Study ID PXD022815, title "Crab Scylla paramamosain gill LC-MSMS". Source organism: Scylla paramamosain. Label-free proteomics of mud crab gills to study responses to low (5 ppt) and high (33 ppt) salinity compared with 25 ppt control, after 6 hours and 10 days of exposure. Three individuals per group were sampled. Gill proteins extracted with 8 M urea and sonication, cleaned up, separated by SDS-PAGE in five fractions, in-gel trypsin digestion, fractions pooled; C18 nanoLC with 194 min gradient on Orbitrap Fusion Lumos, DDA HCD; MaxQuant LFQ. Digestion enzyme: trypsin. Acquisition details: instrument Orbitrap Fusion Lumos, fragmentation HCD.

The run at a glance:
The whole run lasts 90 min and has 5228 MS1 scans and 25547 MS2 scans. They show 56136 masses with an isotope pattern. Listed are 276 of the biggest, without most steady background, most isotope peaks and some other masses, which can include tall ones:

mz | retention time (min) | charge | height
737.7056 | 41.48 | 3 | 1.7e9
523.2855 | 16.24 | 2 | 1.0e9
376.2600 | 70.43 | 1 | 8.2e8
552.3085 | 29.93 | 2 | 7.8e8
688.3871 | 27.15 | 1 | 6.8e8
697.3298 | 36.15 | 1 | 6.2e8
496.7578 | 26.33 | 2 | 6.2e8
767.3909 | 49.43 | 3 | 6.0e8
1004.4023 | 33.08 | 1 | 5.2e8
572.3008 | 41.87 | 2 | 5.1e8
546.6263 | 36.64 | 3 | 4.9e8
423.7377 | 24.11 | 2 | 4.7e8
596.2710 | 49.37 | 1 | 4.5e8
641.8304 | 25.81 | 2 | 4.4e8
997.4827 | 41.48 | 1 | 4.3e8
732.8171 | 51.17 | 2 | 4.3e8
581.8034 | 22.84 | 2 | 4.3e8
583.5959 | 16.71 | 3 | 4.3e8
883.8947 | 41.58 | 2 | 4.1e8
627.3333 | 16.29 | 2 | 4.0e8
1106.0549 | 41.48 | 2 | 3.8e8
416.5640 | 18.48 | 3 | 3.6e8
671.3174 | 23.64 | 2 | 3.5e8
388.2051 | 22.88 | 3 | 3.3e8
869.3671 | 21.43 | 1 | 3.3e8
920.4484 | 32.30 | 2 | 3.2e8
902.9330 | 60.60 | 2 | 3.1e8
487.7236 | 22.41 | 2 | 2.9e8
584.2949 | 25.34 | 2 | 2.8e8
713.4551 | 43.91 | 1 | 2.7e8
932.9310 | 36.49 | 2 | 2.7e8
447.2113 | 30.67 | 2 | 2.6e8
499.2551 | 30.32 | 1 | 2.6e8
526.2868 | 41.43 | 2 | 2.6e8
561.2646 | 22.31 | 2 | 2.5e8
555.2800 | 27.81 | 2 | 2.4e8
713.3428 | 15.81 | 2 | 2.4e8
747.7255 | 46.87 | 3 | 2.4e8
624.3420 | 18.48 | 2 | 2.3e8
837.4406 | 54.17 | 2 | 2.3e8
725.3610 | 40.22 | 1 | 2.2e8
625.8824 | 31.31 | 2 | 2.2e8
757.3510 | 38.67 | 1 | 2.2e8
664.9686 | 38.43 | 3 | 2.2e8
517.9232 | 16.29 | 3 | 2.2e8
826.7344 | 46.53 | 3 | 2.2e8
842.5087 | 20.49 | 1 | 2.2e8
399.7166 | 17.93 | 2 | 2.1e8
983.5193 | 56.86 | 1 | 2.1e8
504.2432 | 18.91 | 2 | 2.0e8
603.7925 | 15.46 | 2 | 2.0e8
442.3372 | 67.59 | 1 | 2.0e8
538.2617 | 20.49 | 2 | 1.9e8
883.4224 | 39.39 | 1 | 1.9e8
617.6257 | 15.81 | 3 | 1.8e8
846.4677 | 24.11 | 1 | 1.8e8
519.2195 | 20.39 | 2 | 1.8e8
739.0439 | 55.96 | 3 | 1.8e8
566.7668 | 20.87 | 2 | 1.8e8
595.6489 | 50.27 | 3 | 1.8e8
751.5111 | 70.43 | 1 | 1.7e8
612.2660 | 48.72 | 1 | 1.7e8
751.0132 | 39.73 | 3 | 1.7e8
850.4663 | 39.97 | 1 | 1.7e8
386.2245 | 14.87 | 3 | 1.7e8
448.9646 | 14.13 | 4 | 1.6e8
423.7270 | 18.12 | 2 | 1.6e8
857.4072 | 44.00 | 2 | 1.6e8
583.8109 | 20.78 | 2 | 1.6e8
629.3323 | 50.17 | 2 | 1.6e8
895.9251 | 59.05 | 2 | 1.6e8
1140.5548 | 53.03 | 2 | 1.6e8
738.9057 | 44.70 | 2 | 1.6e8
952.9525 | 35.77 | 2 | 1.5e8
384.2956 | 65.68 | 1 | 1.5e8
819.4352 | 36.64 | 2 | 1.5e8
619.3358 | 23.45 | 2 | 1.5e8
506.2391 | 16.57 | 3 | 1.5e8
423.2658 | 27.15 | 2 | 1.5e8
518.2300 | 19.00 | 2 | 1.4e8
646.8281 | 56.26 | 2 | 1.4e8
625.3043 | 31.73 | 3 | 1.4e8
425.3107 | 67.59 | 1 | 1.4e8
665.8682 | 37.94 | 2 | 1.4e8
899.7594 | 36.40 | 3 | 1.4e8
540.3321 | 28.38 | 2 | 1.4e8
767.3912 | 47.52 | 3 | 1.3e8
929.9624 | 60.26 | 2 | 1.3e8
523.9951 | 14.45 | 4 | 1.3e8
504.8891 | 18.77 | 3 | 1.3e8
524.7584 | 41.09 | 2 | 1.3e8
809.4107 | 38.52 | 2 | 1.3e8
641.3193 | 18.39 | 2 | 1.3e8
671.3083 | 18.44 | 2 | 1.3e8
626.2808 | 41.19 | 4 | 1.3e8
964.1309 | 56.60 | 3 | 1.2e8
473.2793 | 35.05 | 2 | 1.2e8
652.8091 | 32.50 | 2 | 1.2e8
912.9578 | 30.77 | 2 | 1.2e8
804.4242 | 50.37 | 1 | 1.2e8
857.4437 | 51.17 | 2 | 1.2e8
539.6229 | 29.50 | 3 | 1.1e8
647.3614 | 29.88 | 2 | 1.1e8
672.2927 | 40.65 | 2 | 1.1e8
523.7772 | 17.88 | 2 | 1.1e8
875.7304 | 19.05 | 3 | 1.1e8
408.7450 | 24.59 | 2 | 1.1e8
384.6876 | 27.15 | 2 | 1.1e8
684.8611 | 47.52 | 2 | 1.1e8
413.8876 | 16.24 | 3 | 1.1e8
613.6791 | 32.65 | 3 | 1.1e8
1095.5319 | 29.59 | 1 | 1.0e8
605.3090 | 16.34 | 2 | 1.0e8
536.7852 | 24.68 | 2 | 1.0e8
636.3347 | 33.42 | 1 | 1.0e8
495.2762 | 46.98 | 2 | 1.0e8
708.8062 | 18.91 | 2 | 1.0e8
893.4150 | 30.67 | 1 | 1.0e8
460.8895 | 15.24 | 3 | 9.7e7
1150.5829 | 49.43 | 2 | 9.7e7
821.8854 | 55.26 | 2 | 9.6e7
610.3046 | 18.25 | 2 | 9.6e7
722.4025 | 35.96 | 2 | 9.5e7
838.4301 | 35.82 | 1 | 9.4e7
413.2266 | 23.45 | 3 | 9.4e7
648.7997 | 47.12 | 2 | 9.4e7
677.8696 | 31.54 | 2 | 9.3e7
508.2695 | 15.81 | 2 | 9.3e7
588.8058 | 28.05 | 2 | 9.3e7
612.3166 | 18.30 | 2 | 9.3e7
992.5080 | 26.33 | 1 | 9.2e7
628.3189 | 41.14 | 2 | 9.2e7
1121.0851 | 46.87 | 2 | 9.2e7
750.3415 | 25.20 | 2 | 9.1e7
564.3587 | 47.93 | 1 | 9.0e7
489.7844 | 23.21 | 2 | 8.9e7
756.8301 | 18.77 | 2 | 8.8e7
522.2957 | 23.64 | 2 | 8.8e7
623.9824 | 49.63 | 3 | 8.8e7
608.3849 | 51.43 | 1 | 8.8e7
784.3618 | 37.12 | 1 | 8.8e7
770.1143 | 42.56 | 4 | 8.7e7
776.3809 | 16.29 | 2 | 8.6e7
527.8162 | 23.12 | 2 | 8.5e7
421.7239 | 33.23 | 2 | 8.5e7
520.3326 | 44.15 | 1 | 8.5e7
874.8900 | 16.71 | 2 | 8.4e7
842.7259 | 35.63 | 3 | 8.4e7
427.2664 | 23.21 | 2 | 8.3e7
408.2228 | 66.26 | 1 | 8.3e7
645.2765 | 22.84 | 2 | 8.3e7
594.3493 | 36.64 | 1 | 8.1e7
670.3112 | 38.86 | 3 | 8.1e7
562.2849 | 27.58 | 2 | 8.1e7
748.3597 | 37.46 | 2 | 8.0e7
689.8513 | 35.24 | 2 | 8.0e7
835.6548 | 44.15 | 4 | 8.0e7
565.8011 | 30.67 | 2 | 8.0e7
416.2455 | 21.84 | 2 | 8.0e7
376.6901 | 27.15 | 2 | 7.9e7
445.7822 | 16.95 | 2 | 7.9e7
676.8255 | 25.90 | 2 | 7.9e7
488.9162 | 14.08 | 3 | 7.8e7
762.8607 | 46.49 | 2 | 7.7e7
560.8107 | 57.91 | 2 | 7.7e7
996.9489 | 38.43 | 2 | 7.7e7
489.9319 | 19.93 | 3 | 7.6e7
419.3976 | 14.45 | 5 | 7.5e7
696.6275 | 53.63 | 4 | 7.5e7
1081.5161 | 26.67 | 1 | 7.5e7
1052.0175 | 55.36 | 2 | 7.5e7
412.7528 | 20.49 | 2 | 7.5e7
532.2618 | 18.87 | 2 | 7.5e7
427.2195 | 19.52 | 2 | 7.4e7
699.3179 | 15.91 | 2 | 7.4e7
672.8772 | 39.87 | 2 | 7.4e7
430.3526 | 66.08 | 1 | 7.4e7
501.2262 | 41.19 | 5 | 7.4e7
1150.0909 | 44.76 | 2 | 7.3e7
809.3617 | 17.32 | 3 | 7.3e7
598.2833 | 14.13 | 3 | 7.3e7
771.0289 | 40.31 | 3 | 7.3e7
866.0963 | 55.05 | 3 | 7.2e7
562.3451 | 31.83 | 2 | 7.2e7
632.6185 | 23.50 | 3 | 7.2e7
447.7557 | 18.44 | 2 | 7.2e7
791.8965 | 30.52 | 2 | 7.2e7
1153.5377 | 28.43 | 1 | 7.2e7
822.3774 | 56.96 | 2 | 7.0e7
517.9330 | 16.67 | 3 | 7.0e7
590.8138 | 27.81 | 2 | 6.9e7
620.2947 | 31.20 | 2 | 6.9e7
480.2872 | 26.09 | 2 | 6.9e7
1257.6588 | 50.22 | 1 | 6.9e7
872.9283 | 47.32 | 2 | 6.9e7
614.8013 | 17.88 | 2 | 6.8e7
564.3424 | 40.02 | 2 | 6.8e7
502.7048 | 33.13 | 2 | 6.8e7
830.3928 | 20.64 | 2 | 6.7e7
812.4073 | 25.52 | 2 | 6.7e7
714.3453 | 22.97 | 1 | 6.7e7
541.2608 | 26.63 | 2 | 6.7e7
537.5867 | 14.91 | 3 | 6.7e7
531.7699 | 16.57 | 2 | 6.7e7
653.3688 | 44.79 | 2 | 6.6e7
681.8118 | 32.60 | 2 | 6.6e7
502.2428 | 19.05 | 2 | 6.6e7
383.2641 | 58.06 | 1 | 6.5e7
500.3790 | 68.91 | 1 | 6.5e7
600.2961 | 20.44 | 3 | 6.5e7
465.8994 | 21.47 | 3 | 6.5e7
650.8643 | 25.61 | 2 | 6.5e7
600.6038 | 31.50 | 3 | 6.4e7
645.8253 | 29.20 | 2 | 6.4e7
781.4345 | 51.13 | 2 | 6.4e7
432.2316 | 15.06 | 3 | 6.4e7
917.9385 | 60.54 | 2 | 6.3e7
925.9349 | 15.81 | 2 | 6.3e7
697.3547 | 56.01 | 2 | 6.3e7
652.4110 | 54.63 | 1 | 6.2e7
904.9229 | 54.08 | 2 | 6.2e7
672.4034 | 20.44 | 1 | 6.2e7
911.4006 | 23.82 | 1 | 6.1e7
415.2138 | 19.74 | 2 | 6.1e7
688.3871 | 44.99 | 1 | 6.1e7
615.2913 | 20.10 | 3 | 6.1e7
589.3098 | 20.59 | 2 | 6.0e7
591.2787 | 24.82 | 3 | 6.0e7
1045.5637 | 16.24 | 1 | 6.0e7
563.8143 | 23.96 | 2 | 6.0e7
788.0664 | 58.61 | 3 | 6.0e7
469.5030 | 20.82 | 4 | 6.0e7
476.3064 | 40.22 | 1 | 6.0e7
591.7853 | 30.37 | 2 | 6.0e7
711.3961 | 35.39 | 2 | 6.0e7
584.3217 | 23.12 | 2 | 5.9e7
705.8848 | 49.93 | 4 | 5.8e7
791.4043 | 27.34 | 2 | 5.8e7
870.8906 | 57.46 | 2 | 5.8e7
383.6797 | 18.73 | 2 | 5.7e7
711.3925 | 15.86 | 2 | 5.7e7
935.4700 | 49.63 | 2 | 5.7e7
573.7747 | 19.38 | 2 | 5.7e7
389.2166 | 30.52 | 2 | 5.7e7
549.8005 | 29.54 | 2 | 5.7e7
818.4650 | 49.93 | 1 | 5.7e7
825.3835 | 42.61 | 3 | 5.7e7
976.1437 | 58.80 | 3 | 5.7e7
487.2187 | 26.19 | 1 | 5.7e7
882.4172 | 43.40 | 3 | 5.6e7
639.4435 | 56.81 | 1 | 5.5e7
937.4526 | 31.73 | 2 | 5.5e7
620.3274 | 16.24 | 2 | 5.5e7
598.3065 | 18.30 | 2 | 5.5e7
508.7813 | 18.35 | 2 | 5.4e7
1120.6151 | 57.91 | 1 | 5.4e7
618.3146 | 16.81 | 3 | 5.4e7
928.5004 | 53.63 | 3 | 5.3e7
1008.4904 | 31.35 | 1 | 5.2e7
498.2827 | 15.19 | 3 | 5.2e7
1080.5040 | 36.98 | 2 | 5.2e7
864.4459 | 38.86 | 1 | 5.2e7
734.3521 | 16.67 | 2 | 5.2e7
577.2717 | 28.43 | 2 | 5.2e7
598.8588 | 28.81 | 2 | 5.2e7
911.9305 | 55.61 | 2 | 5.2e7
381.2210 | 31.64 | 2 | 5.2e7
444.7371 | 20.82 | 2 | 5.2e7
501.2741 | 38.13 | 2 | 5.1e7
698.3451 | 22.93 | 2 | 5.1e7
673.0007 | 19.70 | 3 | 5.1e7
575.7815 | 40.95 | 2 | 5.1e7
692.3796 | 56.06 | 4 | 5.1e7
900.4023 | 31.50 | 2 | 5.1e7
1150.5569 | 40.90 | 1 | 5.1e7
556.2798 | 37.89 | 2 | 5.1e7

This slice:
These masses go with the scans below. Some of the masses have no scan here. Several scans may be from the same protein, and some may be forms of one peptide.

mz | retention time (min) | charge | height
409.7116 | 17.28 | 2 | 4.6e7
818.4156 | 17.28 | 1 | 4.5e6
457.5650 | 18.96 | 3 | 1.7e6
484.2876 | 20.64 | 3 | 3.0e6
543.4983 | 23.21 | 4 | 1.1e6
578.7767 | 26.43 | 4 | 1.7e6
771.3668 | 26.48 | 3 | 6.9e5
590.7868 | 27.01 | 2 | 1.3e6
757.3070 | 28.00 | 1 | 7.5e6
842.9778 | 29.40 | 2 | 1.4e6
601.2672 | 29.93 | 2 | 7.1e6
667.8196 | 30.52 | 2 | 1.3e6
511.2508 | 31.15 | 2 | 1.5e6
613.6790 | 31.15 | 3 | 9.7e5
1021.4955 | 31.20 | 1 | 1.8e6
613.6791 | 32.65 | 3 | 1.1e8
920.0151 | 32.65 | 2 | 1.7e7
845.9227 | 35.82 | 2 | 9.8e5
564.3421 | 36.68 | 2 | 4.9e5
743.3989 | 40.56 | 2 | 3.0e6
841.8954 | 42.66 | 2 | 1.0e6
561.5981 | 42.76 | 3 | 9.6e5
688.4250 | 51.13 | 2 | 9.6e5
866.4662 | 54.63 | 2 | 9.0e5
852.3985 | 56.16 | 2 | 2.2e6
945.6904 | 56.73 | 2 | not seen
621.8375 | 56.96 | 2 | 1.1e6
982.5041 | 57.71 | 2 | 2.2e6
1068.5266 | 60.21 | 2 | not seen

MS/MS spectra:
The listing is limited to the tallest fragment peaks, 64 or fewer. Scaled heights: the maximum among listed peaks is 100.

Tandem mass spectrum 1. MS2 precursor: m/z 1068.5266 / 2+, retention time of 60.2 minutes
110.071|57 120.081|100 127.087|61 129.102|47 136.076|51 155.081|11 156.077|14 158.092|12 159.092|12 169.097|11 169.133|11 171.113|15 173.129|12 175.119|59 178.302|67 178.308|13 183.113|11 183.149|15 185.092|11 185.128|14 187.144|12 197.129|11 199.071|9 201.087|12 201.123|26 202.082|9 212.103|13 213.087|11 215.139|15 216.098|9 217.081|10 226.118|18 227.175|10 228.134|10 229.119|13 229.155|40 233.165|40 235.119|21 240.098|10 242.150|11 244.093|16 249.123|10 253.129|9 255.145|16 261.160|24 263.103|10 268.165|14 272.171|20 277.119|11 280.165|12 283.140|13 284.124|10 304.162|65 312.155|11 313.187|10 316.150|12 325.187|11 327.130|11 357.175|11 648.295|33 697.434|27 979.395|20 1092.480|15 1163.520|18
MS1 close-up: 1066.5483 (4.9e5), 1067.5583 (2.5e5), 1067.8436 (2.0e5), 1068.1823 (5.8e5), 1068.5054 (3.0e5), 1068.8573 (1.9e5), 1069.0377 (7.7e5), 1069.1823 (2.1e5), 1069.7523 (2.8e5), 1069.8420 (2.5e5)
Fragment assignments: no assignments
Top candidate: none found

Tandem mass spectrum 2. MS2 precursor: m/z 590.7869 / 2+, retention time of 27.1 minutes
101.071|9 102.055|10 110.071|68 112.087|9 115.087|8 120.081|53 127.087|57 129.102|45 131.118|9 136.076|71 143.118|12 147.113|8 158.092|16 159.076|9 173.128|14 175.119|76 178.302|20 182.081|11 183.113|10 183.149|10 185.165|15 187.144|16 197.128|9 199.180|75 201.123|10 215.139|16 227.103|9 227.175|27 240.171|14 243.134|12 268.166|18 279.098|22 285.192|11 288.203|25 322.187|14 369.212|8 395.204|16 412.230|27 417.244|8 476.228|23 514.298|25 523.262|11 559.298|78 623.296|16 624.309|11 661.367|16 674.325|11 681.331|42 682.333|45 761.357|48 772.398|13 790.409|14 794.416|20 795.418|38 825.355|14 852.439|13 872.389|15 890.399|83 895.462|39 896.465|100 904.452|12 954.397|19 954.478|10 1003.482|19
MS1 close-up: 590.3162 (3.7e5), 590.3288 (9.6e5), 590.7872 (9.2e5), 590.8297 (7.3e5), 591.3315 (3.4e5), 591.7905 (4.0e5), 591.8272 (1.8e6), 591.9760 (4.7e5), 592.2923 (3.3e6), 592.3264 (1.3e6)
Fragment assignments: 175.119 [y1], 476.228 [y4], 623.296 [y5], 825.355 [y7], 954.397 [y8], 227.175 [b2], 158.092 [y1-NH3], 199.180 [a2], 102.055 [imm(E)], 112.087 [imm(R-NH3)], 120.081 [imm(F)]
Top candidate: ILESDFP(+15.99)GMR
How sure: 55%
Could also be: ILESDFPGM(+15.99)R, probability 25%
The peaks do not settle the modification site.

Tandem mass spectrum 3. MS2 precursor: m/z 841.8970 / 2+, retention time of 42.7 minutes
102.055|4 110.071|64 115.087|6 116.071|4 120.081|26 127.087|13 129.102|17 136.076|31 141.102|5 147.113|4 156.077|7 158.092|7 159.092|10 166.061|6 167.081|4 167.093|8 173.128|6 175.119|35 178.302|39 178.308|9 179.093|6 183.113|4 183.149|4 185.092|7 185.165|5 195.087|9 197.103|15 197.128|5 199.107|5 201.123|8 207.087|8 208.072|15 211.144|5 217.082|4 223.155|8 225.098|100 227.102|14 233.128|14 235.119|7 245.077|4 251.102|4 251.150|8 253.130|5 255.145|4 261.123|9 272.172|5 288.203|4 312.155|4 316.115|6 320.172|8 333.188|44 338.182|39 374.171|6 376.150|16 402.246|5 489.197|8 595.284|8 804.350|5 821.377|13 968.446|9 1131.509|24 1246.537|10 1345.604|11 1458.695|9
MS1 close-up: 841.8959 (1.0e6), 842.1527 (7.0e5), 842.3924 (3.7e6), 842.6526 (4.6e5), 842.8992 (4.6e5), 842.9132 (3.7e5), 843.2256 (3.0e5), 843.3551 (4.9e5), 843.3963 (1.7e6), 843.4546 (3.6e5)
Fragment assignments: 175.119 [y1], 333.188 [y3], 595.284 [y5], 821.377 [y7], 968.446 [y8], 1131.509 [y9], 1246.537 [y10], 1345.604 [y11], 1458.695 [y12], 225.098 [b2], 338.182 [b3], 158.092 [y1-NH3], 804.350 [y7-NH3], 207.087 [b2-H2O], 320.172 [b3-H2O], 197.103 [a2], 199.107 [int(PE-CO)], 223.155 [int(HL-CO)], 227.102 [int(PE)], 251.150 [int(HL)], 374.171 [int(FPE)], 489.197 [int(PEFD)], 102.055 [imm(E)], 110.071 [imm(H)], 120.081 [imm(F)], 136.076 [imm(Y)]
Top candidate: SHLVDYFPEFDGTR
How sure: 99%
Could also be: none

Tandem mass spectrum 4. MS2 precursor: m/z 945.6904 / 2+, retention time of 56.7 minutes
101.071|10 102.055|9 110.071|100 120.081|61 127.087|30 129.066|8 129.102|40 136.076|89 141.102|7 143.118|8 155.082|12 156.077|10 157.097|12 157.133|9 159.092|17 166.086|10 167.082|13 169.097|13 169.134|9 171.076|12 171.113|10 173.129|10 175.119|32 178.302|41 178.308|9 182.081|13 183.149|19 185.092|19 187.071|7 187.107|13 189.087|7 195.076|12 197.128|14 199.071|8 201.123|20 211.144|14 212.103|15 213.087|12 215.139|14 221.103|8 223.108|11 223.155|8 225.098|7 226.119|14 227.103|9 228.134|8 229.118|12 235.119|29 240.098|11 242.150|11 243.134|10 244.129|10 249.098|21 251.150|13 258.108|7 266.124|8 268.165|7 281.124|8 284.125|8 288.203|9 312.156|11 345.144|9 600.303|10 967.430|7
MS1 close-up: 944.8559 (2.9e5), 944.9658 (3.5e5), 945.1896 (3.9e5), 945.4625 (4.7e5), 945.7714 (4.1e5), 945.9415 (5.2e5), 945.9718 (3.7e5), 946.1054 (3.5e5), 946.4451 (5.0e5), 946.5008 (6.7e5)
Fragment assignments: no assignments
Top candidate: unidentified

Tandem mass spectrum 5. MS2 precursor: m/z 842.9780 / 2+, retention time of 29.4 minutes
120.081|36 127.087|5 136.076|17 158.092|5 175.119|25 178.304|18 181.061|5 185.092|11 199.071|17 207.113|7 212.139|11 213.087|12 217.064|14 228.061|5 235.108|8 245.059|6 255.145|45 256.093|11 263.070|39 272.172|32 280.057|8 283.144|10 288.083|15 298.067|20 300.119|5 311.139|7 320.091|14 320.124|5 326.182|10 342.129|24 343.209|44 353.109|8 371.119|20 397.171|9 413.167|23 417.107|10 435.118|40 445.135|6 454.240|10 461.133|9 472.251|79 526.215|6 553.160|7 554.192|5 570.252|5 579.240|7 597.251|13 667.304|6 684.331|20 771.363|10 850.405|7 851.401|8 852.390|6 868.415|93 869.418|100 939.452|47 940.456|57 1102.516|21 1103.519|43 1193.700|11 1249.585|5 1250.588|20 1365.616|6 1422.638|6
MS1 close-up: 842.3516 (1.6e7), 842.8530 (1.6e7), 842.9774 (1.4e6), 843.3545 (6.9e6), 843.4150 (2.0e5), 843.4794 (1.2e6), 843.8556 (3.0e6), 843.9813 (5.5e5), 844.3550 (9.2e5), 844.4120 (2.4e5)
Fragment assignments: no assignments
Top candidate: no confident match

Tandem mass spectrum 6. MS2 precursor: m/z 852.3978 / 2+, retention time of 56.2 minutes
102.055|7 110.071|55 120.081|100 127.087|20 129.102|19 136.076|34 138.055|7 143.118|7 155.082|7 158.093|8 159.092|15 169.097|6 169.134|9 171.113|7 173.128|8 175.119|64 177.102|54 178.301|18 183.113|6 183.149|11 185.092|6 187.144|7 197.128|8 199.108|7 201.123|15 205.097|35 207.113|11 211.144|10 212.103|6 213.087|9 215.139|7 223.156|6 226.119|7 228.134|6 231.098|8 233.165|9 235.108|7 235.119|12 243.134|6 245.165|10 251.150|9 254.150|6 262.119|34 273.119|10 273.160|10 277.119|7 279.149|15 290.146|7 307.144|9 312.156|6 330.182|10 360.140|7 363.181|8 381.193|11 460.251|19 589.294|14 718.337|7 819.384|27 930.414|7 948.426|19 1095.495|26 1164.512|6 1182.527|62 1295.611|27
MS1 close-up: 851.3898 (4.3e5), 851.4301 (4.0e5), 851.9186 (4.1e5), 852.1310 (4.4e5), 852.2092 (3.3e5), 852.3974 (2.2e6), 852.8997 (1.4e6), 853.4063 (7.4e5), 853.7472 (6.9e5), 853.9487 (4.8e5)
Fragment assignments: 175.119 [y1], 290.146 [y2], 460.251 [y4], 589.294 [y5], 718.337 [y6], 819.384 [y7], 948.426 [y8], 1095.495 [y9], 1182.527 [y10], 1295.611 [y11], 205.097 [b2], 262.119 [b3], 158.093 [y1-NH3], 273.119 [y2-NH3], 930.414 [y8-H2O], 1164.512 [y10-H2O], 177.102 [a2], 143.118 [int(AV-CO)], 171.113 [int(AV)], 173.128 [int(LS-CO)], 183.113 [int(LS-H2O)], 201.123 [int(LS)], 207.113 [int(SF-CO)], 213.087 [int(ET-H2O)], 231.098 [int(ET)], 235.108 [int(SF)], 277.119 [int(FE)], 360.140 [int(ETE)], 102.055 [imm(E)], 120.081 [imm(F)]
Top candidate: GFGFLSFETEEAVDR
How sure: 99%
Could also be: none

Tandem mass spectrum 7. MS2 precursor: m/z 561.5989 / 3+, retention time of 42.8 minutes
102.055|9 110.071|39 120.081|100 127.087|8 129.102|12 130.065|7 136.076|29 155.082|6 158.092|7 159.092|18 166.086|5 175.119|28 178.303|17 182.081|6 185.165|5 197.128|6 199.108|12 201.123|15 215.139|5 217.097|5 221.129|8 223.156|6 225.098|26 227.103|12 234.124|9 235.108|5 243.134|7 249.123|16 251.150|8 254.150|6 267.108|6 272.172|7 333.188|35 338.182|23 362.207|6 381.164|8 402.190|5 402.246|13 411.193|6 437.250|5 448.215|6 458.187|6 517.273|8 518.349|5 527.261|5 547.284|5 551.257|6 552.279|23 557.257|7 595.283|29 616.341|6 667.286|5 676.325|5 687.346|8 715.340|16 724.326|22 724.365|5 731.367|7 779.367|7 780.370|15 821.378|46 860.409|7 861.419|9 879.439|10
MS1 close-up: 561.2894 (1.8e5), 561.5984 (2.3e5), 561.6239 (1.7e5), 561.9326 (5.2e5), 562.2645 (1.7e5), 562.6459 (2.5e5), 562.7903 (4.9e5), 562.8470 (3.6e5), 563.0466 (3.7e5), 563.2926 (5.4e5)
The same neutral mass as scan 3, at another charge and at about the same time. Shared peaks include that scan's b2, b3, y1, y3, y5 and y7.
Fragment assignments: 175.119 [y1], 333.188 [y3], 448.215 [y4], 595.283 [y5], 724.326 [y6], 821.378 [y7], 411.193 [y7(2+)], 225.098 [b2], 338.182 [b3], 437.250 [b4], 552.279 [b5], 715.340 [b6], 158.092 [y1-NH3], 402.190 [y7-H2O(2+)], 557.257 [y9-H2O(2+)], 687.346 [a6], 199.108 [int(PE-CO)], 223.156 [int(HL-CO)], 227.103 [int(PE)], 251.150 [int(HL)], 102.055 [imm(E)], 110.071 [imm(H)], 120.081 [imm(F)], 136.076 [imm(Y)]
Top candidate: SHLVDYFPEFDGTR
How sure: 99%
Could also be: none

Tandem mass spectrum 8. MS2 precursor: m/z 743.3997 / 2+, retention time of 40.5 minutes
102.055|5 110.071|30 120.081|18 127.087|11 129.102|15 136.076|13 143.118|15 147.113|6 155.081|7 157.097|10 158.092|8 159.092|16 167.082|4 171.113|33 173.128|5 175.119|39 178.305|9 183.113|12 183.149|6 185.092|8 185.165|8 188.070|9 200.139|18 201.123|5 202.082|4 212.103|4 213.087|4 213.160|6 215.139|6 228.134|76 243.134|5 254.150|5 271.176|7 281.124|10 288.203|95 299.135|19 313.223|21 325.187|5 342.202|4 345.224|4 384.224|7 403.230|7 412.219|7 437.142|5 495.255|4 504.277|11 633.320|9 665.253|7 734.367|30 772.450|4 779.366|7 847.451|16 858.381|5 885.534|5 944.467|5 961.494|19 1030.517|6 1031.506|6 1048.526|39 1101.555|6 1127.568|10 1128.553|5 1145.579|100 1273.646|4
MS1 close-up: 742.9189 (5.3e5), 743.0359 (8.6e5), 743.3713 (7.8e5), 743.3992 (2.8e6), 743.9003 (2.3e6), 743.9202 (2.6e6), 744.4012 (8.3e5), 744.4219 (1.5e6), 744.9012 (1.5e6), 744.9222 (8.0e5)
Fragment assignments: 175.119 [y1], 288.203 [y2], 403.230 [y3], 504.277 [y4], 633.320 [y5], 734.367 [y6], 847.451 [y7], 961.494 [y8], 1048.526 [y9], 1145.579 [y10], 171.113 [b2], 228.134 [b3], 158.092 [y1-NH3], 271.176 [y2-NH3], 944.467 [y8-NH3], 1030.517 [y9-H2O], 1031.506 [y9-NH3], 1127.568 [y10-H2O], 1128.553 [y10-NH3], 143.118 [a2], 200.139 [a3], 157.097 [int(PS-CO)], 167.082 [int(PS-H2O)], 185.092 [int(PS)], 202.082 [int(SN)], 215.139 [int(LT)], 281.124 [int(PSN-H2O)], 299.135 [int(PSN)], 325.187 [int(GGLP)], 412.219 [int(LPSN)], 102.055 [imm(E)]
Top candidate: LGGLPSNLTETDLR
How sure: 99%
Could also be: none

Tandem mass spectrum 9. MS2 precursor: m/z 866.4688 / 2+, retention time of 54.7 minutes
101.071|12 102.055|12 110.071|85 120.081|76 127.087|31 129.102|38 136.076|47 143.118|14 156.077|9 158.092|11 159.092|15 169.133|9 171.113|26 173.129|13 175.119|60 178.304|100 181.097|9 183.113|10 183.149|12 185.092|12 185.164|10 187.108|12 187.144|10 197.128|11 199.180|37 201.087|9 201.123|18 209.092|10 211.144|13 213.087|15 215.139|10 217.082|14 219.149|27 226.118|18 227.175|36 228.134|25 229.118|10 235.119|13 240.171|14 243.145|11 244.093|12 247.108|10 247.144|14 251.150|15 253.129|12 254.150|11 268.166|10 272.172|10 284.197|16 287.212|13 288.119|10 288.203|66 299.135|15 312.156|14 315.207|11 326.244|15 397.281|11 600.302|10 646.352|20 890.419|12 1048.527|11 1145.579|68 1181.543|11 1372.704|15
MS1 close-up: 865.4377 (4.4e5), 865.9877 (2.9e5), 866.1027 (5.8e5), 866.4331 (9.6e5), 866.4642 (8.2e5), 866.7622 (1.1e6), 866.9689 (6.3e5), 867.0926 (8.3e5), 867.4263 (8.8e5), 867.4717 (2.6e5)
Compared with scan 8, the neutral mass is about 246.14 Da heavier. The peaks in common include scan 8's y1, y2, y9 and y10.
Fragment assignments: 175.119 [y1], 288.203 [y2], 1048.527 [y9], 1145.579 [y10], 1372.704 [y13], 247.144 [b2], 158.092 [y1-NH3], 219.149 [a2], 228.134 [int(LGG)], 268.166 [int(GLP)], 299.135 [int(PSN)], 102.055 [imm(E)], 120.081 [imm(F)]
Top candidate: VFLGGLPSNLTETDLR
How sure: 90%
Could also be: none

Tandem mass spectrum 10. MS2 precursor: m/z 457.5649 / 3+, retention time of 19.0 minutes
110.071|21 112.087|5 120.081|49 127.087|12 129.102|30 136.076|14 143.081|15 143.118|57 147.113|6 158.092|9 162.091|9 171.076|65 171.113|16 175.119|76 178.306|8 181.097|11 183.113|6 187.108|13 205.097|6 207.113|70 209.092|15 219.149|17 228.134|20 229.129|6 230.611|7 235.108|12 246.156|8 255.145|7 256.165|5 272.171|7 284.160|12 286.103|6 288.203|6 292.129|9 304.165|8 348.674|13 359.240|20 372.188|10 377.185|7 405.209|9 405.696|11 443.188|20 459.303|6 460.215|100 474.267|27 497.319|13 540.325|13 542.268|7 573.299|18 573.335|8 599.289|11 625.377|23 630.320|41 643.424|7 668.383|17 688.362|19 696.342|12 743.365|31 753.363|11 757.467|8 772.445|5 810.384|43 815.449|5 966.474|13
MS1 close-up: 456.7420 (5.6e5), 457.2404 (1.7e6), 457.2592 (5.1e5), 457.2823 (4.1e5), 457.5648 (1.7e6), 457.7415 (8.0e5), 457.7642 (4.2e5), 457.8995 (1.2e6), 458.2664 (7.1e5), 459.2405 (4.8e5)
Fragment assignments: 175.119 [y1], 304.165 [y2], 542.268 [y4], 599.289 [y5], 696.342 [y6], 348.674 [y6(2+)], 753.363 [y7], 377.185 [y7(2+)], 810.384 [y8], 405.696 [y8(2+)], 235.108 [b2], 292.129 [b3], 405.209 [b4], 966.474 [b11], 158.092 [y1-NH3], 207.113 [a2], 228.134 [int(GLG)], 110.071 [imm(H)], 112.087 [imm(R-NH3)], 120.081 [imm(F)]
Top candidate: SFGLGVGGPGHTER
How sure: 99%
Could also be: none

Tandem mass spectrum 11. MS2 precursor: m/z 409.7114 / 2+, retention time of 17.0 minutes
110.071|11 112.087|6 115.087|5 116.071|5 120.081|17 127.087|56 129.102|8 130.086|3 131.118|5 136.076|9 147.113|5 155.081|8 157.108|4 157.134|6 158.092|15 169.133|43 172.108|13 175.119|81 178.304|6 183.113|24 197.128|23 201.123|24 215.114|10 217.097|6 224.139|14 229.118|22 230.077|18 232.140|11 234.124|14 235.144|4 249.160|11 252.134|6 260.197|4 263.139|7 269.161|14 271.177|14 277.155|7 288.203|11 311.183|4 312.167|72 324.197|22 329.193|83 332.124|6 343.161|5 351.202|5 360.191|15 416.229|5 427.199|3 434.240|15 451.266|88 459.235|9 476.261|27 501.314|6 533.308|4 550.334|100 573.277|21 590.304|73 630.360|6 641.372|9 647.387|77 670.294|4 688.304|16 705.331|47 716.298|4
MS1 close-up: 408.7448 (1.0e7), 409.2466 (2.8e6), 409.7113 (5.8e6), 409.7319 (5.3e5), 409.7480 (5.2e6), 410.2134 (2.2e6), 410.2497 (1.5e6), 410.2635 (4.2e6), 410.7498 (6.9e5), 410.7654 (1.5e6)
Fragment assignments: 175.119 [y1], 232.140 [y2], 329.193 [y3], 476.261 [y4], 590.304 [y5], 705.331 [y6], 229.118 [b2], 343.161 [b3], 157.108 [y1-H2O], 158.092 [y1-NH3], 215.114 [y2-NH3], 311.183 [y3-H2O], 312.167 [y3-NH3], 459.235 [y4-NH3], 573.277 [y5-NH3], 688.304 [y6-NH3], 201.123 [a2], 127.087 [int(PG-CO)], 155.081 [int(PG)], 230.077 [int(DN)], 112.087 [imm(R-NH3)], 120.081 [imm(F)]
Top candidate: LDNFPGR
How sure: 99%
Could also be: none

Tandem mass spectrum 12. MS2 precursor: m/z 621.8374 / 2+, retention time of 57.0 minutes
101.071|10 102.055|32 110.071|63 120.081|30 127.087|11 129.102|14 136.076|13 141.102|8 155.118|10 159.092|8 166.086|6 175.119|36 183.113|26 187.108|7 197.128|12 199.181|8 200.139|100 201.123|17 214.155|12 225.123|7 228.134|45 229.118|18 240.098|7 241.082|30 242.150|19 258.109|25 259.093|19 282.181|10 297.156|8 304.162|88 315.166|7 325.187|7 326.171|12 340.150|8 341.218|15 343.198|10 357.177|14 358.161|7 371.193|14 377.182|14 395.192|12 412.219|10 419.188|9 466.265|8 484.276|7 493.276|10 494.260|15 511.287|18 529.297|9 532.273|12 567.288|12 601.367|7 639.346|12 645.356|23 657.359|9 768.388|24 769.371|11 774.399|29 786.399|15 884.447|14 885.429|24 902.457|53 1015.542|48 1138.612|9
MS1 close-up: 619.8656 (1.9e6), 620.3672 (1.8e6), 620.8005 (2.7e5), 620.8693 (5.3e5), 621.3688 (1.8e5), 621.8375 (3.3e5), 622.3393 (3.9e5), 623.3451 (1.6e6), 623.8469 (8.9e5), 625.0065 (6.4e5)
Fragment assignments: 175.119 [y1], 304.162 [y2], 419.188 [y3], 532.273 [y4], 645.356 [y5], 774.399 [y6], 902.457 [y7], 1015.542 [y8], 228.134 [b2], 341.218 [b3], 884.447 [y7-H2O], 885.429 [y7-NH3], 200.139 [a2], 201.123 [int(LD-CO)], 214.155 [int(IQ-CO)], 229.118 [int(LD)], 240.098 [int(QE-H2O)], 242.150 [int(IQ)], 258.109 [int(QE)], 340.150 [int(LDE-H2O)], 358.161 [int(LDE)], 371.193 [int(IQE)], 484.276 [int(LIQE)], 101.071 [imm(Q)], 102.055 [imm(E)]
Top candidate: NLIQELLDER
How sure: 99%
Could also be: none

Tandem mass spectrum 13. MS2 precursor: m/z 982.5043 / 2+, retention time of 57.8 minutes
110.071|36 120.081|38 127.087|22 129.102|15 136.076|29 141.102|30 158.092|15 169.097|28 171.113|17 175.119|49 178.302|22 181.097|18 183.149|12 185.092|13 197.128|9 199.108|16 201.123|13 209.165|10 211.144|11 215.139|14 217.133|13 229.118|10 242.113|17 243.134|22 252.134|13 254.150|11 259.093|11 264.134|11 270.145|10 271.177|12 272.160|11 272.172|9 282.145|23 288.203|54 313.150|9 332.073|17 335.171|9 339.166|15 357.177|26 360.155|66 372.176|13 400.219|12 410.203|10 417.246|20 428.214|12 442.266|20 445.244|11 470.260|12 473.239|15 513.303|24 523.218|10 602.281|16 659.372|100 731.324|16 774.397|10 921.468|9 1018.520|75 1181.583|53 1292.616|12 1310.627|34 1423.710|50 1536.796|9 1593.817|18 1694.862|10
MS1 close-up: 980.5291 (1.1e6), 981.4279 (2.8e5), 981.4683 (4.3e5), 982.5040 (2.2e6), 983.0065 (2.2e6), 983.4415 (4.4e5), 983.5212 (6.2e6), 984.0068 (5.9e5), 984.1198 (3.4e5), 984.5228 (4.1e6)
Fragment assignments: 175.119 [y1], 288.203 [y2], 417.246 [y3], 659.372 [y5], 774.397 [y6], 921.468 [y7], 1018.520 [y8], 1181.583 [y9], 1310.627 [y10], 1423.710 [y11], 1536.796 [y12], 1593.817 [y13], 1694.862 [y14], 169.097 [b2], 270.145 [b3], 428.214 [b5], 158.092 [y1-NH3], 271.177 [y2-NH3], 400.219 [y3-NH3], 1292.616 [y10-H2O], 252.134 [b3-H2O], 410.203 [b5-H2O], 141.102 [a2], 171.113 [int(GI)], 181.097 [int(PT-H2O)], 199.108 [int(PT)], 201.123 [int(DL-CO)], 215.139 [int(IE-CO)], 229.118 [int(DL)], 243.134 [int(IE)], 254.150 [int(TGI-H2O)], 259.093 [int(EE)], 272.160 [int(TGI)], 357.177 [int(PTTG)], 360.155 [int(PFD)], 372.176 [int(LEE)], 470.260 [int(PTTGI)], 473.239 [int(PFDL)], 523.218 [int(YPFD)], 602.281 [int(PFDLE)], 731.324 [int(PFDLEE)], 120.081 [imm(F)], 136.076 [imm(Y)]
Top candidate: APTTGIIEYPFDLEEIR
How sure: 99%
Could also be: none

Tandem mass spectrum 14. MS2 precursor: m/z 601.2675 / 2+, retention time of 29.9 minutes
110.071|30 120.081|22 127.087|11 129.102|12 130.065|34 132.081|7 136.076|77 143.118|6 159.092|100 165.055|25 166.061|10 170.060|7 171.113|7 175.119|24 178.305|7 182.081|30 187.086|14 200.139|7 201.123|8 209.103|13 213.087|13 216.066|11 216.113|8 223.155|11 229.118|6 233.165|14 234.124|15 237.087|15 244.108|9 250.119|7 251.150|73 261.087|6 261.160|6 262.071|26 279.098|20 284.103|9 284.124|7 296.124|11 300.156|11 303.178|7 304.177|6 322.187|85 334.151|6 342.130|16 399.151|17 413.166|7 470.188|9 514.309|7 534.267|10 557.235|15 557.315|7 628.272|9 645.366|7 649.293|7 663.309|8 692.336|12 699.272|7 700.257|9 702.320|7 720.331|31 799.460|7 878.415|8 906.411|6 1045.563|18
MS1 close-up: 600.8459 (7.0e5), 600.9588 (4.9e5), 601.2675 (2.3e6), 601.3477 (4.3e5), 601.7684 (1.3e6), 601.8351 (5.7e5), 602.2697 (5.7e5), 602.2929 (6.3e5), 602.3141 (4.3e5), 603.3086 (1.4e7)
Fragment assignments: 182.081 [y1], 296.124 [y2], 251.150 [b2], 322.187 [b3], 534.267 [b5], 663.309 [b6], 720.331 [b7], 906.411 [b8], 279.098 [y2-NH3], 304.177 [b3-H2O], 702.320 [b7-H2O], 223.155 [a2], 692.336 [a7], 878.415 [a8], 209.103 [int(HA)], 213.087 [int(PD)], 216.113 [int(GW-CO)], 244.108 [int(GW)], 284.124 [int(APD)], 342.130 [int(PDE)], 399.151 [int(PDEG)], 413.166 [int(APDE)], 699.272 [int(PDEGWN)], 110.071 [imm(H)], 136.076 [imm(Y)], 159.092 [imm(W)]
Top candidate: LHAPDEGWNY
How sure: 99%
Could also be: none

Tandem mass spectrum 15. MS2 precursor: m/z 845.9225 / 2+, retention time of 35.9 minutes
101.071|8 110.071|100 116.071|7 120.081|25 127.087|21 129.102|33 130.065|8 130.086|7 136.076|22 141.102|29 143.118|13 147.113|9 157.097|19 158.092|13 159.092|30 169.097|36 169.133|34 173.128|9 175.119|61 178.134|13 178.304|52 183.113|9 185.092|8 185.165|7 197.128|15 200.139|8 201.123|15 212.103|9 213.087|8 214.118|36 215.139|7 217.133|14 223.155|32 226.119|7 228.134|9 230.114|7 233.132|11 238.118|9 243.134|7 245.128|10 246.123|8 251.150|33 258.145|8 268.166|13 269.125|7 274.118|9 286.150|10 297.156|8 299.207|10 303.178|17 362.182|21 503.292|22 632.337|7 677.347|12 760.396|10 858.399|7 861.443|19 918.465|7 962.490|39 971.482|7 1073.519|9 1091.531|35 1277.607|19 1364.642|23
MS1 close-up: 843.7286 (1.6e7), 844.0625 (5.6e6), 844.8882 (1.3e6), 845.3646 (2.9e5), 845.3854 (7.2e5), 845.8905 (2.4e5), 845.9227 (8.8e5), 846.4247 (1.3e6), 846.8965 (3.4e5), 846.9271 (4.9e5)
Fragment assignments: 175.119 [y1], 303.178 [y2], 503.292 [y4], 632.337 [y5], 760.396 [y6], 861.443 [y7], 962.490 [y8], 1091.531 [y9], 1277.607 [y10], 1364.642 [y11], 157.097 [b2], 214.118 [b3], 158.092 [y1-NH3], 286.150 [y2-NH3], 1073.519 [y9-H2O], 129.102 [a2], 228.134 [int(GGL)], 258.145 [int(GLS)], 101.071 [imm(Q)], 159.092 [imm(W)]
Top candidate: VGGLSWETTQESLQR
How sure: 99%
Could also be: none

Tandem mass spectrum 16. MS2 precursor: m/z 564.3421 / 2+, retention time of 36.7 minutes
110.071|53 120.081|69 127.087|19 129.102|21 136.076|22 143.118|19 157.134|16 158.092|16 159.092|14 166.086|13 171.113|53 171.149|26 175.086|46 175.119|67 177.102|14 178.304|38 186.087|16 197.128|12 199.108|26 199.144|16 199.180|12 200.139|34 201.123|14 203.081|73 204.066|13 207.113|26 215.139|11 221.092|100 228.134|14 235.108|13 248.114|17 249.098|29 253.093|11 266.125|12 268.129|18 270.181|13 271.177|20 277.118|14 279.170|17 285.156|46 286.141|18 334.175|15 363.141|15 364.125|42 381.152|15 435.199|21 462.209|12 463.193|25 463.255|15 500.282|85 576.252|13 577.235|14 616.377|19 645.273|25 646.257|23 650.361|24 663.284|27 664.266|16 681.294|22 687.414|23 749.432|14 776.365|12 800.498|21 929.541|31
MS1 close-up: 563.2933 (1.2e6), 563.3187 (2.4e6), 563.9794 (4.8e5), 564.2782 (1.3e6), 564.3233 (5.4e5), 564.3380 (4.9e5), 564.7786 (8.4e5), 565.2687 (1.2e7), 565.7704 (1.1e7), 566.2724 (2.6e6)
Fragment assignments: 175.119 [y1], 616.377 [y6], 687.414 [y7], 800.498 [y8], 929.541 [y9], 199.144 [b2], 158.092 [y1-NH3], 271.177 [y2-NH3], 171.149 [a2]
Top candidate: VVELASAVALR
How sure: 90%
Could also be: none

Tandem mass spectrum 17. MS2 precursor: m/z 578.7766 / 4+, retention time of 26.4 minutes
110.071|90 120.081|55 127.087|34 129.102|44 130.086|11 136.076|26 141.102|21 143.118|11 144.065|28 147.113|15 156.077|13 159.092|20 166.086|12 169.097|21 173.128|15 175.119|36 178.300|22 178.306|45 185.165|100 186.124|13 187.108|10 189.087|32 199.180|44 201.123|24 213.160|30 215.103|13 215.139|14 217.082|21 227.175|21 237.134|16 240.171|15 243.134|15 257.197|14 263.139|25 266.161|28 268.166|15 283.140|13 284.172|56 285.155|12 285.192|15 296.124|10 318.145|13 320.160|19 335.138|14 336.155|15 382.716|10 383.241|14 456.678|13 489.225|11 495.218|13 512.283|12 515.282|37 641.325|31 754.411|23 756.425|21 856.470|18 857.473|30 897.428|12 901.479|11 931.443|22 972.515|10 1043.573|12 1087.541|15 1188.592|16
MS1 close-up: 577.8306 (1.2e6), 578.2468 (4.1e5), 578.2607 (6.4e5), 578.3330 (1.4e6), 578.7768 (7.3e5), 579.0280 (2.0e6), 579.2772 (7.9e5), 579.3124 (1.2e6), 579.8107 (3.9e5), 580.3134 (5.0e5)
Fragment assignments: 147.113 [y1], 284.172 [y2], 383.241 [y3], 512.283 [y4], 641.325 [y5], 754.411 [y6], 901.479 [y7], 972.515 [y8], 1087.541 [y9], 1188.592 [y10], 213.160 [b2], 129.102 [y1-H2O], 130.086 [y1-NH3], 266.161 [y2-H2O], 185.165 [a2], 283.140 [int(PAN)], 495.218 [int(EEVH)], 110.071 [imm(H)], 120.081 [imm(F)]
Top candidate: IVDTPANEM(+15.99)HTDAFIEEVHK
How sure: 99%
Could also be: none

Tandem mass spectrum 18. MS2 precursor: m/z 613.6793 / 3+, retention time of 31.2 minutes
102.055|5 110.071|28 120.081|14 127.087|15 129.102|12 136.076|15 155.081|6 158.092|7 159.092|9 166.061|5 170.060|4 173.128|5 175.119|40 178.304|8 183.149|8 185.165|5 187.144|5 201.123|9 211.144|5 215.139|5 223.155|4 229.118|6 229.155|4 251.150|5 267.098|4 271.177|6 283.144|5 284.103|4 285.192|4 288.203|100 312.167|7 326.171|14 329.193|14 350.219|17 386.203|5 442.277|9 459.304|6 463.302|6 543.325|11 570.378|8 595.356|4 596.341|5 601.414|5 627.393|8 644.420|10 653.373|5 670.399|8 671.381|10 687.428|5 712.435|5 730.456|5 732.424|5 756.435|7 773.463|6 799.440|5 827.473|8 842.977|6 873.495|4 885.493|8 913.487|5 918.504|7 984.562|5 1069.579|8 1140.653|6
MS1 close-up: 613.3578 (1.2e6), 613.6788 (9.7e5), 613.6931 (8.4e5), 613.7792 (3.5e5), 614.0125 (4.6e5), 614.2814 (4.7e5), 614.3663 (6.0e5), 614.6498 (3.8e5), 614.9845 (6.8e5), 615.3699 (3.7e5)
Fragment assignments: 175.119 [y1], 329.193 [y3], 442.277 [y4], 543.325 [y5], 671.381 [y6], 827.473 [y8], 842.977 [y16(2+)], 155.081 [b2], 913.487 [b9], 1069.579 [b11], 158.092 [y1-NH3], 312.167 [y3-NH3], 653.373 [y6-H2O], 127.087 [a2], 885.493 [a9], 386.203 [int(GVQT)], 120.081 [imm(F)]
Top candidate: GPSFTRPAVVGVQTLPGR
How sure: 99%
Could also be: none

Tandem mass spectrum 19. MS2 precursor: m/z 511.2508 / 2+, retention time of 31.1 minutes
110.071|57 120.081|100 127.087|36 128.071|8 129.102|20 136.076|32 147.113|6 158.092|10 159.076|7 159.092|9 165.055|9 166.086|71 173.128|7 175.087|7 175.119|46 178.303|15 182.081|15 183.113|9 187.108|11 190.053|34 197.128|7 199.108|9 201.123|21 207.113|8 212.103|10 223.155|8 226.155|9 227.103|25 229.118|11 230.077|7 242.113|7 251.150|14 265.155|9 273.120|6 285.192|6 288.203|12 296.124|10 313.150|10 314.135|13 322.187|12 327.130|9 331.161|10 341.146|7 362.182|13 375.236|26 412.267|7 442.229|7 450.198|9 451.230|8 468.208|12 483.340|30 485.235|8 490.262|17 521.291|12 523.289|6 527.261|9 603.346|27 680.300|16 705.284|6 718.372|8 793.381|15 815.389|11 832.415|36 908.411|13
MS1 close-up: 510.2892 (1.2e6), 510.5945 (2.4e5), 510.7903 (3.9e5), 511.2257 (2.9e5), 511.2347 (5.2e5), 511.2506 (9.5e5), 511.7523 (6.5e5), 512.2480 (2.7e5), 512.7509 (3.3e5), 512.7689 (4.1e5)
Fragment assignments: 175.119 [y1], 322.187 [y2], 451.230 [y3], 680.300 [y5], 793.381 [y6], 908.411 [y7], 229.118 [b2], 158.092 [y1-NH3], 201.123 [a2], 120.081 [imm(F)]
Top candidate: LDINDEFR
How sure: 99%
Could also be: none

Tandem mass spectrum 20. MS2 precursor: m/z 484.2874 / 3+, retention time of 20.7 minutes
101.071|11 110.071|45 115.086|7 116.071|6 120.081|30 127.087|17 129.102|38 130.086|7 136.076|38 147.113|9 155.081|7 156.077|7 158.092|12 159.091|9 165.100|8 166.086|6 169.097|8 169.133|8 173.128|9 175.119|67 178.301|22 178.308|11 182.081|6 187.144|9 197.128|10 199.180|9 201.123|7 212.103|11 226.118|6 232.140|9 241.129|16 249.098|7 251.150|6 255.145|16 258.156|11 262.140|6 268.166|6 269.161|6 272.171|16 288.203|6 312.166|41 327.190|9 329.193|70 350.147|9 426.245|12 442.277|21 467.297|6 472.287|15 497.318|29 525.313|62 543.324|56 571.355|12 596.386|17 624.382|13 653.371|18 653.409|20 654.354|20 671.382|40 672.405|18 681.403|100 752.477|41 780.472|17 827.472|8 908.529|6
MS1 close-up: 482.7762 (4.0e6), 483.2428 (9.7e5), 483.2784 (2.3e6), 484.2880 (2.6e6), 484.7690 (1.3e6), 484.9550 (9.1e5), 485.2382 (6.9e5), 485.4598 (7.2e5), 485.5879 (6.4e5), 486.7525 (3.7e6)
Compared with scan 18, this peptide measures about 388.18 Da lighter. Shared peaks include scan 18's y1, y3, y4, y5, y6 and y8. Moved by the same mass: that scan's b9 to 525.313 (b5 here), b11 to 681.403 (b7 here).
Fragment assignments: 175.119 [y1], 232.140 [y2], 329.193 [y3], 165.100 [y3(2+)], 442.277 [y4], 543.324 [y5], 671.382 [y6], 827.472 [y8], 258.156 [b2], 426.245 [b4], 525.313 [b5], 624.382 [b6], 681.403 [b7], 780.472 [b8], 908.529 [b9], 158.092 [y1-NH3], 312.166 [y3-NH3], 653.371 [y6-H2O], 654.354 [y6-NH3], 327.190 [y6-H2O(2+)], 241.129 [b2-NH3], 497.318 [a5], 596.386 [a6], 653.409 [a7], 752.477 [a8], 127.087 [int(PG-CO)], 155.081 [int(PG)], 169.097 [int(PA)], 268.166 [int(PAV)], 101.071 [imm(Q)]
Top candidate: TRPAVVGVQTLPGR
How sure: 99%
Could also be: none

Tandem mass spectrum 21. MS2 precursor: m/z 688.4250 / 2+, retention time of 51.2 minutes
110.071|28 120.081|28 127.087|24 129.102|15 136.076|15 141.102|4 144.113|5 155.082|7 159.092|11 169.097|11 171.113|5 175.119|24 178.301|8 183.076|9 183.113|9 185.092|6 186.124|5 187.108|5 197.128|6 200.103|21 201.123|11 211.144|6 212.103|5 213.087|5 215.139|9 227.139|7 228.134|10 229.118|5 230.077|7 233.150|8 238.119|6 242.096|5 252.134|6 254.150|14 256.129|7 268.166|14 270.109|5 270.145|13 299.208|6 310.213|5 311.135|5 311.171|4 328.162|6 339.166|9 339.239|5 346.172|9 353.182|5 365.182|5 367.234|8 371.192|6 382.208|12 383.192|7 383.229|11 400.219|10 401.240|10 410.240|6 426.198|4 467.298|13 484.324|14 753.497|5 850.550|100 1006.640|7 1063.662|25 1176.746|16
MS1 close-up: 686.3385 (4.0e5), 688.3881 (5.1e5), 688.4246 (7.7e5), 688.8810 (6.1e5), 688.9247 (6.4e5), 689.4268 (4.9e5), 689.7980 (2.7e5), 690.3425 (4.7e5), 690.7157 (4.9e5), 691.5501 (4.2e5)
Fragment assignments: 175.119 [y1], 484.324 [y4], 753.497 [y7], 850.550 [y8], 1006.640 [y10], 1063.662 [y11], 1176.746 [y12], 200.103 [b2], 467.298 [y4-NH3], 183.076 [b2-NH3], 353.182 [b4-NH3], 228.134 [int(LGG)], 254.150 [int(GVP)], 268.166 [int(PGL)], 310.213 [int(LVP)], 311.171 [int(GGVP)], 367.234 [int(VPGL)]
Top candidate: AQLGGVPGLVPLVR
How sure: 99%
Could also be: none

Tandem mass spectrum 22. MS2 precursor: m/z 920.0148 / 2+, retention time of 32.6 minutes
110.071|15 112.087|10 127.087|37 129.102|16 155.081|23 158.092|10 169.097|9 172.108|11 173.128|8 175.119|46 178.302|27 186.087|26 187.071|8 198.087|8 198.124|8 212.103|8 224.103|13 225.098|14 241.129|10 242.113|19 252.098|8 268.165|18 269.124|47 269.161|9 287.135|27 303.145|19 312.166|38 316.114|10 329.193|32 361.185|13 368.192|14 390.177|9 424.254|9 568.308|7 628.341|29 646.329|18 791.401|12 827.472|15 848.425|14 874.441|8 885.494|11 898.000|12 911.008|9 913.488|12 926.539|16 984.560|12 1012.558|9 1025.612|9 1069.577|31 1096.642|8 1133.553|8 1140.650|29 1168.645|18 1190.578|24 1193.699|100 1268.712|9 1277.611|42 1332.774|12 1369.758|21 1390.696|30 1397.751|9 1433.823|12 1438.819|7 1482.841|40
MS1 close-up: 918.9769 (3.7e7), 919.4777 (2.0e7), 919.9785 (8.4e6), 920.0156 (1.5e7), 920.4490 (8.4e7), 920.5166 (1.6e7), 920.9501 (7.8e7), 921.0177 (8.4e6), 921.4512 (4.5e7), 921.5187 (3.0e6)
Same neutral mass as scan 18, in a different charge state. Recurring here: that scan's b2, b9, b11, y1, y3 and y8.
Fragment assignments: 175.119 [y1], 329.193 [y3], 827.472 [y8], 926.539 [y9], 1025.612 [y10], 1096.642 [y11], 1193.699 [y12], 155.081 [b2], 242.113 [b3], 646.329 [b6], 913.488 [b9], 1012.558 [b10], 1069.577 [b11], 1168.645 [b12], 1397.751 [b14], 158.092 [y1-NH3], 312.166 [y3-NH3], 1332.774 [y13-NH3], 1433.823 [y14-NH3], 224.103 [b3-H2O], 127.087 [a2], 885.494 [a9], 984.560 [a10], 1140.650 [a12], 1369.758 [a14], 911.008 [prec-H2O(2+)], 169.097 [int(PA)], 268.165 [int(PAV)], 424.254 [int(PAVVG)], 112.087 [imm(R-NH3)]
Top candidate: GPSFTRPAVVGVQTLPGR
How sure: 99%
Could also be: none

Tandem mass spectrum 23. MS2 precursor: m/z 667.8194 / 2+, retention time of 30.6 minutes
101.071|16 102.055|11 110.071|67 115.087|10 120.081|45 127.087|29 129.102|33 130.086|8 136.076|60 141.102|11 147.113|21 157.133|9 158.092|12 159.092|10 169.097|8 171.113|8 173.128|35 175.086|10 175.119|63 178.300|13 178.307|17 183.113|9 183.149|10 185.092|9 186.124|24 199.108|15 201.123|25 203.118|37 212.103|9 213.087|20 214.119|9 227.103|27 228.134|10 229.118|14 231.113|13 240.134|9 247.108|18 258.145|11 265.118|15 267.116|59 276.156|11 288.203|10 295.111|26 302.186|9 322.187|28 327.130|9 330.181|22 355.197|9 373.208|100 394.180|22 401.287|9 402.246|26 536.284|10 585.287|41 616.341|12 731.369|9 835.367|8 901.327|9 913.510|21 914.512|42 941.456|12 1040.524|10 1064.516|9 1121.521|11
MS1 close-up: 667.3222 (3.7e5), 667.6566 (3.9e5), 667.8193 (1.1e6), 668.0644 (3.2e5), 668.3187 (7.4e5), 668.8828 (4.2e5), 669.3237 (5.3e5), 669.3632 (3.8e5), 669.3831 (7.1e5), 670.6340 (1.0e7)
Fragment assignments: 147.113 [y1], 276.156 [y2], 373.208 [y3], 585.287 [y5], 941.456 [y8], 1040.524 [y9], 295.111 [b2], 394.180 [b3], 129.102 [y1-H2O], 130.086 [y1-NH3], 258.145 [y2-H2O], 355.197 [y3-H2O], 231.113 [b2-CH4SO], 330.181 [b3-CH4SO], 267.116 [a2], 327.130 [int(NPD)], 102.055 [imm(E)], 120.081 [imm(F)]
Top candidate: M(+15.99)FVELNPDPEK
How sure: 99%
Could also be: none

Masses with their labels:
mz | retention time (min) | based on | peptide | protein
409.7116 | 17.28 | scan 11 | LDNFPGR | Uncharacterized protein (A0AAW0UYQ3)
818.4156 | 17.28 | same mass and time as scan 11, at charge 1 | LDNFPGR | Uncharacterized protein (A0AAW0UYQ3)
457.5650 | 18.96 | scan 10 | SFGLGVGGPGHTER | Phosphoribosylformylglycinamidine synthase (A0AAW0TAH1)
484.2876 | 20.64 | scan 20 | TRPAVVGVQTLPGR | Uncharacterized protein (A0AAW0UYQ3)
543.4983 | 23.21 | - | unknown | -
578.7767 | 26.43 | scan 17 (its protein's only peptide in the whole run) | IVDTPANEM(+15.99)HTDAFIEEVHK | Cytosol aminopeptidase domain-containing protein (A0AAW0T850) (rests on one peptide)
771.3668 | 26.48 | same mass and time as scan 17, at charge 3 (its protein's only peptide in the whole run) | IVDTPANEM(+15.99)HTDAFIEEVHK | Cytosol aminopeptidase domain-containing protein (A0AAW0T850) (rests on one peptide)
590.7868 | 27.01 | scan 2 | ILESDFP(+15.99)GMR (uncertain) | EH domain-containing protein 1 (A0AAW0UX64), if the peptide is right
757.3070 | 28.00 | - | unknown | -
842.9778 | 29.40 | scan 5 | unknown | -
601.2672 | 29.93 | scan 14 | LHAPDEGWNY | TAR DNA-binding protein 43 (A0AAW0UEX8)
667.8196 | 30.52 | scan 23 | M(+15.99)FVELNPDPEK | Guanine nucleotide-binding protein subunit alpha (A0AAW0V5V5)
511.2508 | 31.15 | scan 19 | LDINDEFR | EH domain-containing protein 1 (A0AAW0UX64)
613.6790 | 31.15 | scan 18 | GPSFTRPAVVGVQTLPGR | Uncharacterized protein (A0AAW0UYQ3)
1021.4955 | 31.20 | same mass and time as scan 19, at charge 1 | LDINDEFR | EH domain-containing protein 1 (A0AAW0UX64)
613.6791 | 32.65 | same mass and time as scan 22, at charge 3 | GPSFTRPAVVGVQTLPGR | Uncharacterized protein (A0AAW0UYQ3)
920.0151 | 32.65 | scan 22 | GPSFTRPAVVGVQTLPGR | Uncharacterized protein (A0AAW0UYQ3)
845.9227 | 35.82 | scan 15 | VGGLSWETTQESLQR | RRM domain-containing protein (A0AAW0U595)
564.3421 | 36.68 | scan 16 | VVELASAVALR | Nuclear pore protein (A0AAW0THE6)
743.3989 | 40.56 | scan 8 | LGGLPSNLTETDLR | RRM domain-containing protein (A0AAW0U595)
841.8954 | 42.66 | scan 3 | SHLVDYFPEFDGTR | Guanine nucleotide-binding protein subunit alpha (A0AAW0V5V5)
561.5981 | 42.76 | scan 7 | SHLVDYFPEFDGTR | Guanine nucleotide-binding protein subunit alpha (A0AAW0V5V5)
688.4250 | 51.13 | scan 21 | AQLGGVPGLVPLVR | Nuclear pore protein (A0AAW0THE6)
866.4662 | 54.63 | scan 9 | VFLGGLPSNLTETDLR | RRM domain-containing protein (A0AAW0U595)
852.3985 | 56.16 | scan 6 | GFGFLSFETEEAVDR | RRM domain-containing protein (A0AAW0U595)
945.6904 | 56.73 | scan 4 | unknown | -
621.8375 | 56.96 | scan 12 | NLIQELLDER | Phosphoribosylformylglycinamidine synthase (A0AAW0TAH1)
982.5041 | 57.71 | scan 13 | APTTGIIEYPFDLEEIR | Guanine nucleotide-binding protein subunit alpha (A0AAW0V5V5)
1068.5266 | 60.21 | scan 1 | unknown | -

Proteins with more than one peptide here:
- Scans 3, 7, 13 and 23: 3 peptides of Guanine nucleotide-binding protein subunit alpha (O3P69_002053, A0AAW0V5V5). These scans cover residues 178-194, 280-293 and 306-316 of its 353 residues.
- Scans 6, 8, 9 and 15: 4 peptides of RRM domain-containing protein (O3P69_005910, A0AAW0U595). These scans cover residues 68-82, 156-171 and 196-210 of its 499 residues.
- Scans 10 and 12: 2 peptides of Phosphoribosylformylglycinamidine synthase (O3P69_011668, A0AAW0TAH1). These scans cover residues 363-376 and 850-859 of its 1303 residues.
- Scans 11, 18, 20 and 22: 3 peptides of Uncharacterized protein (O3P69_007563, A0AAW0UYQ3). These scans cover residues 30-54 of its 132 residues.
- Scans 16 and 21: 2 peptides of Nuclear pore protein (O3P69_010694, A0AAW0THE6). These scans cover residues 282-295 and 674-684 of its 832 residues.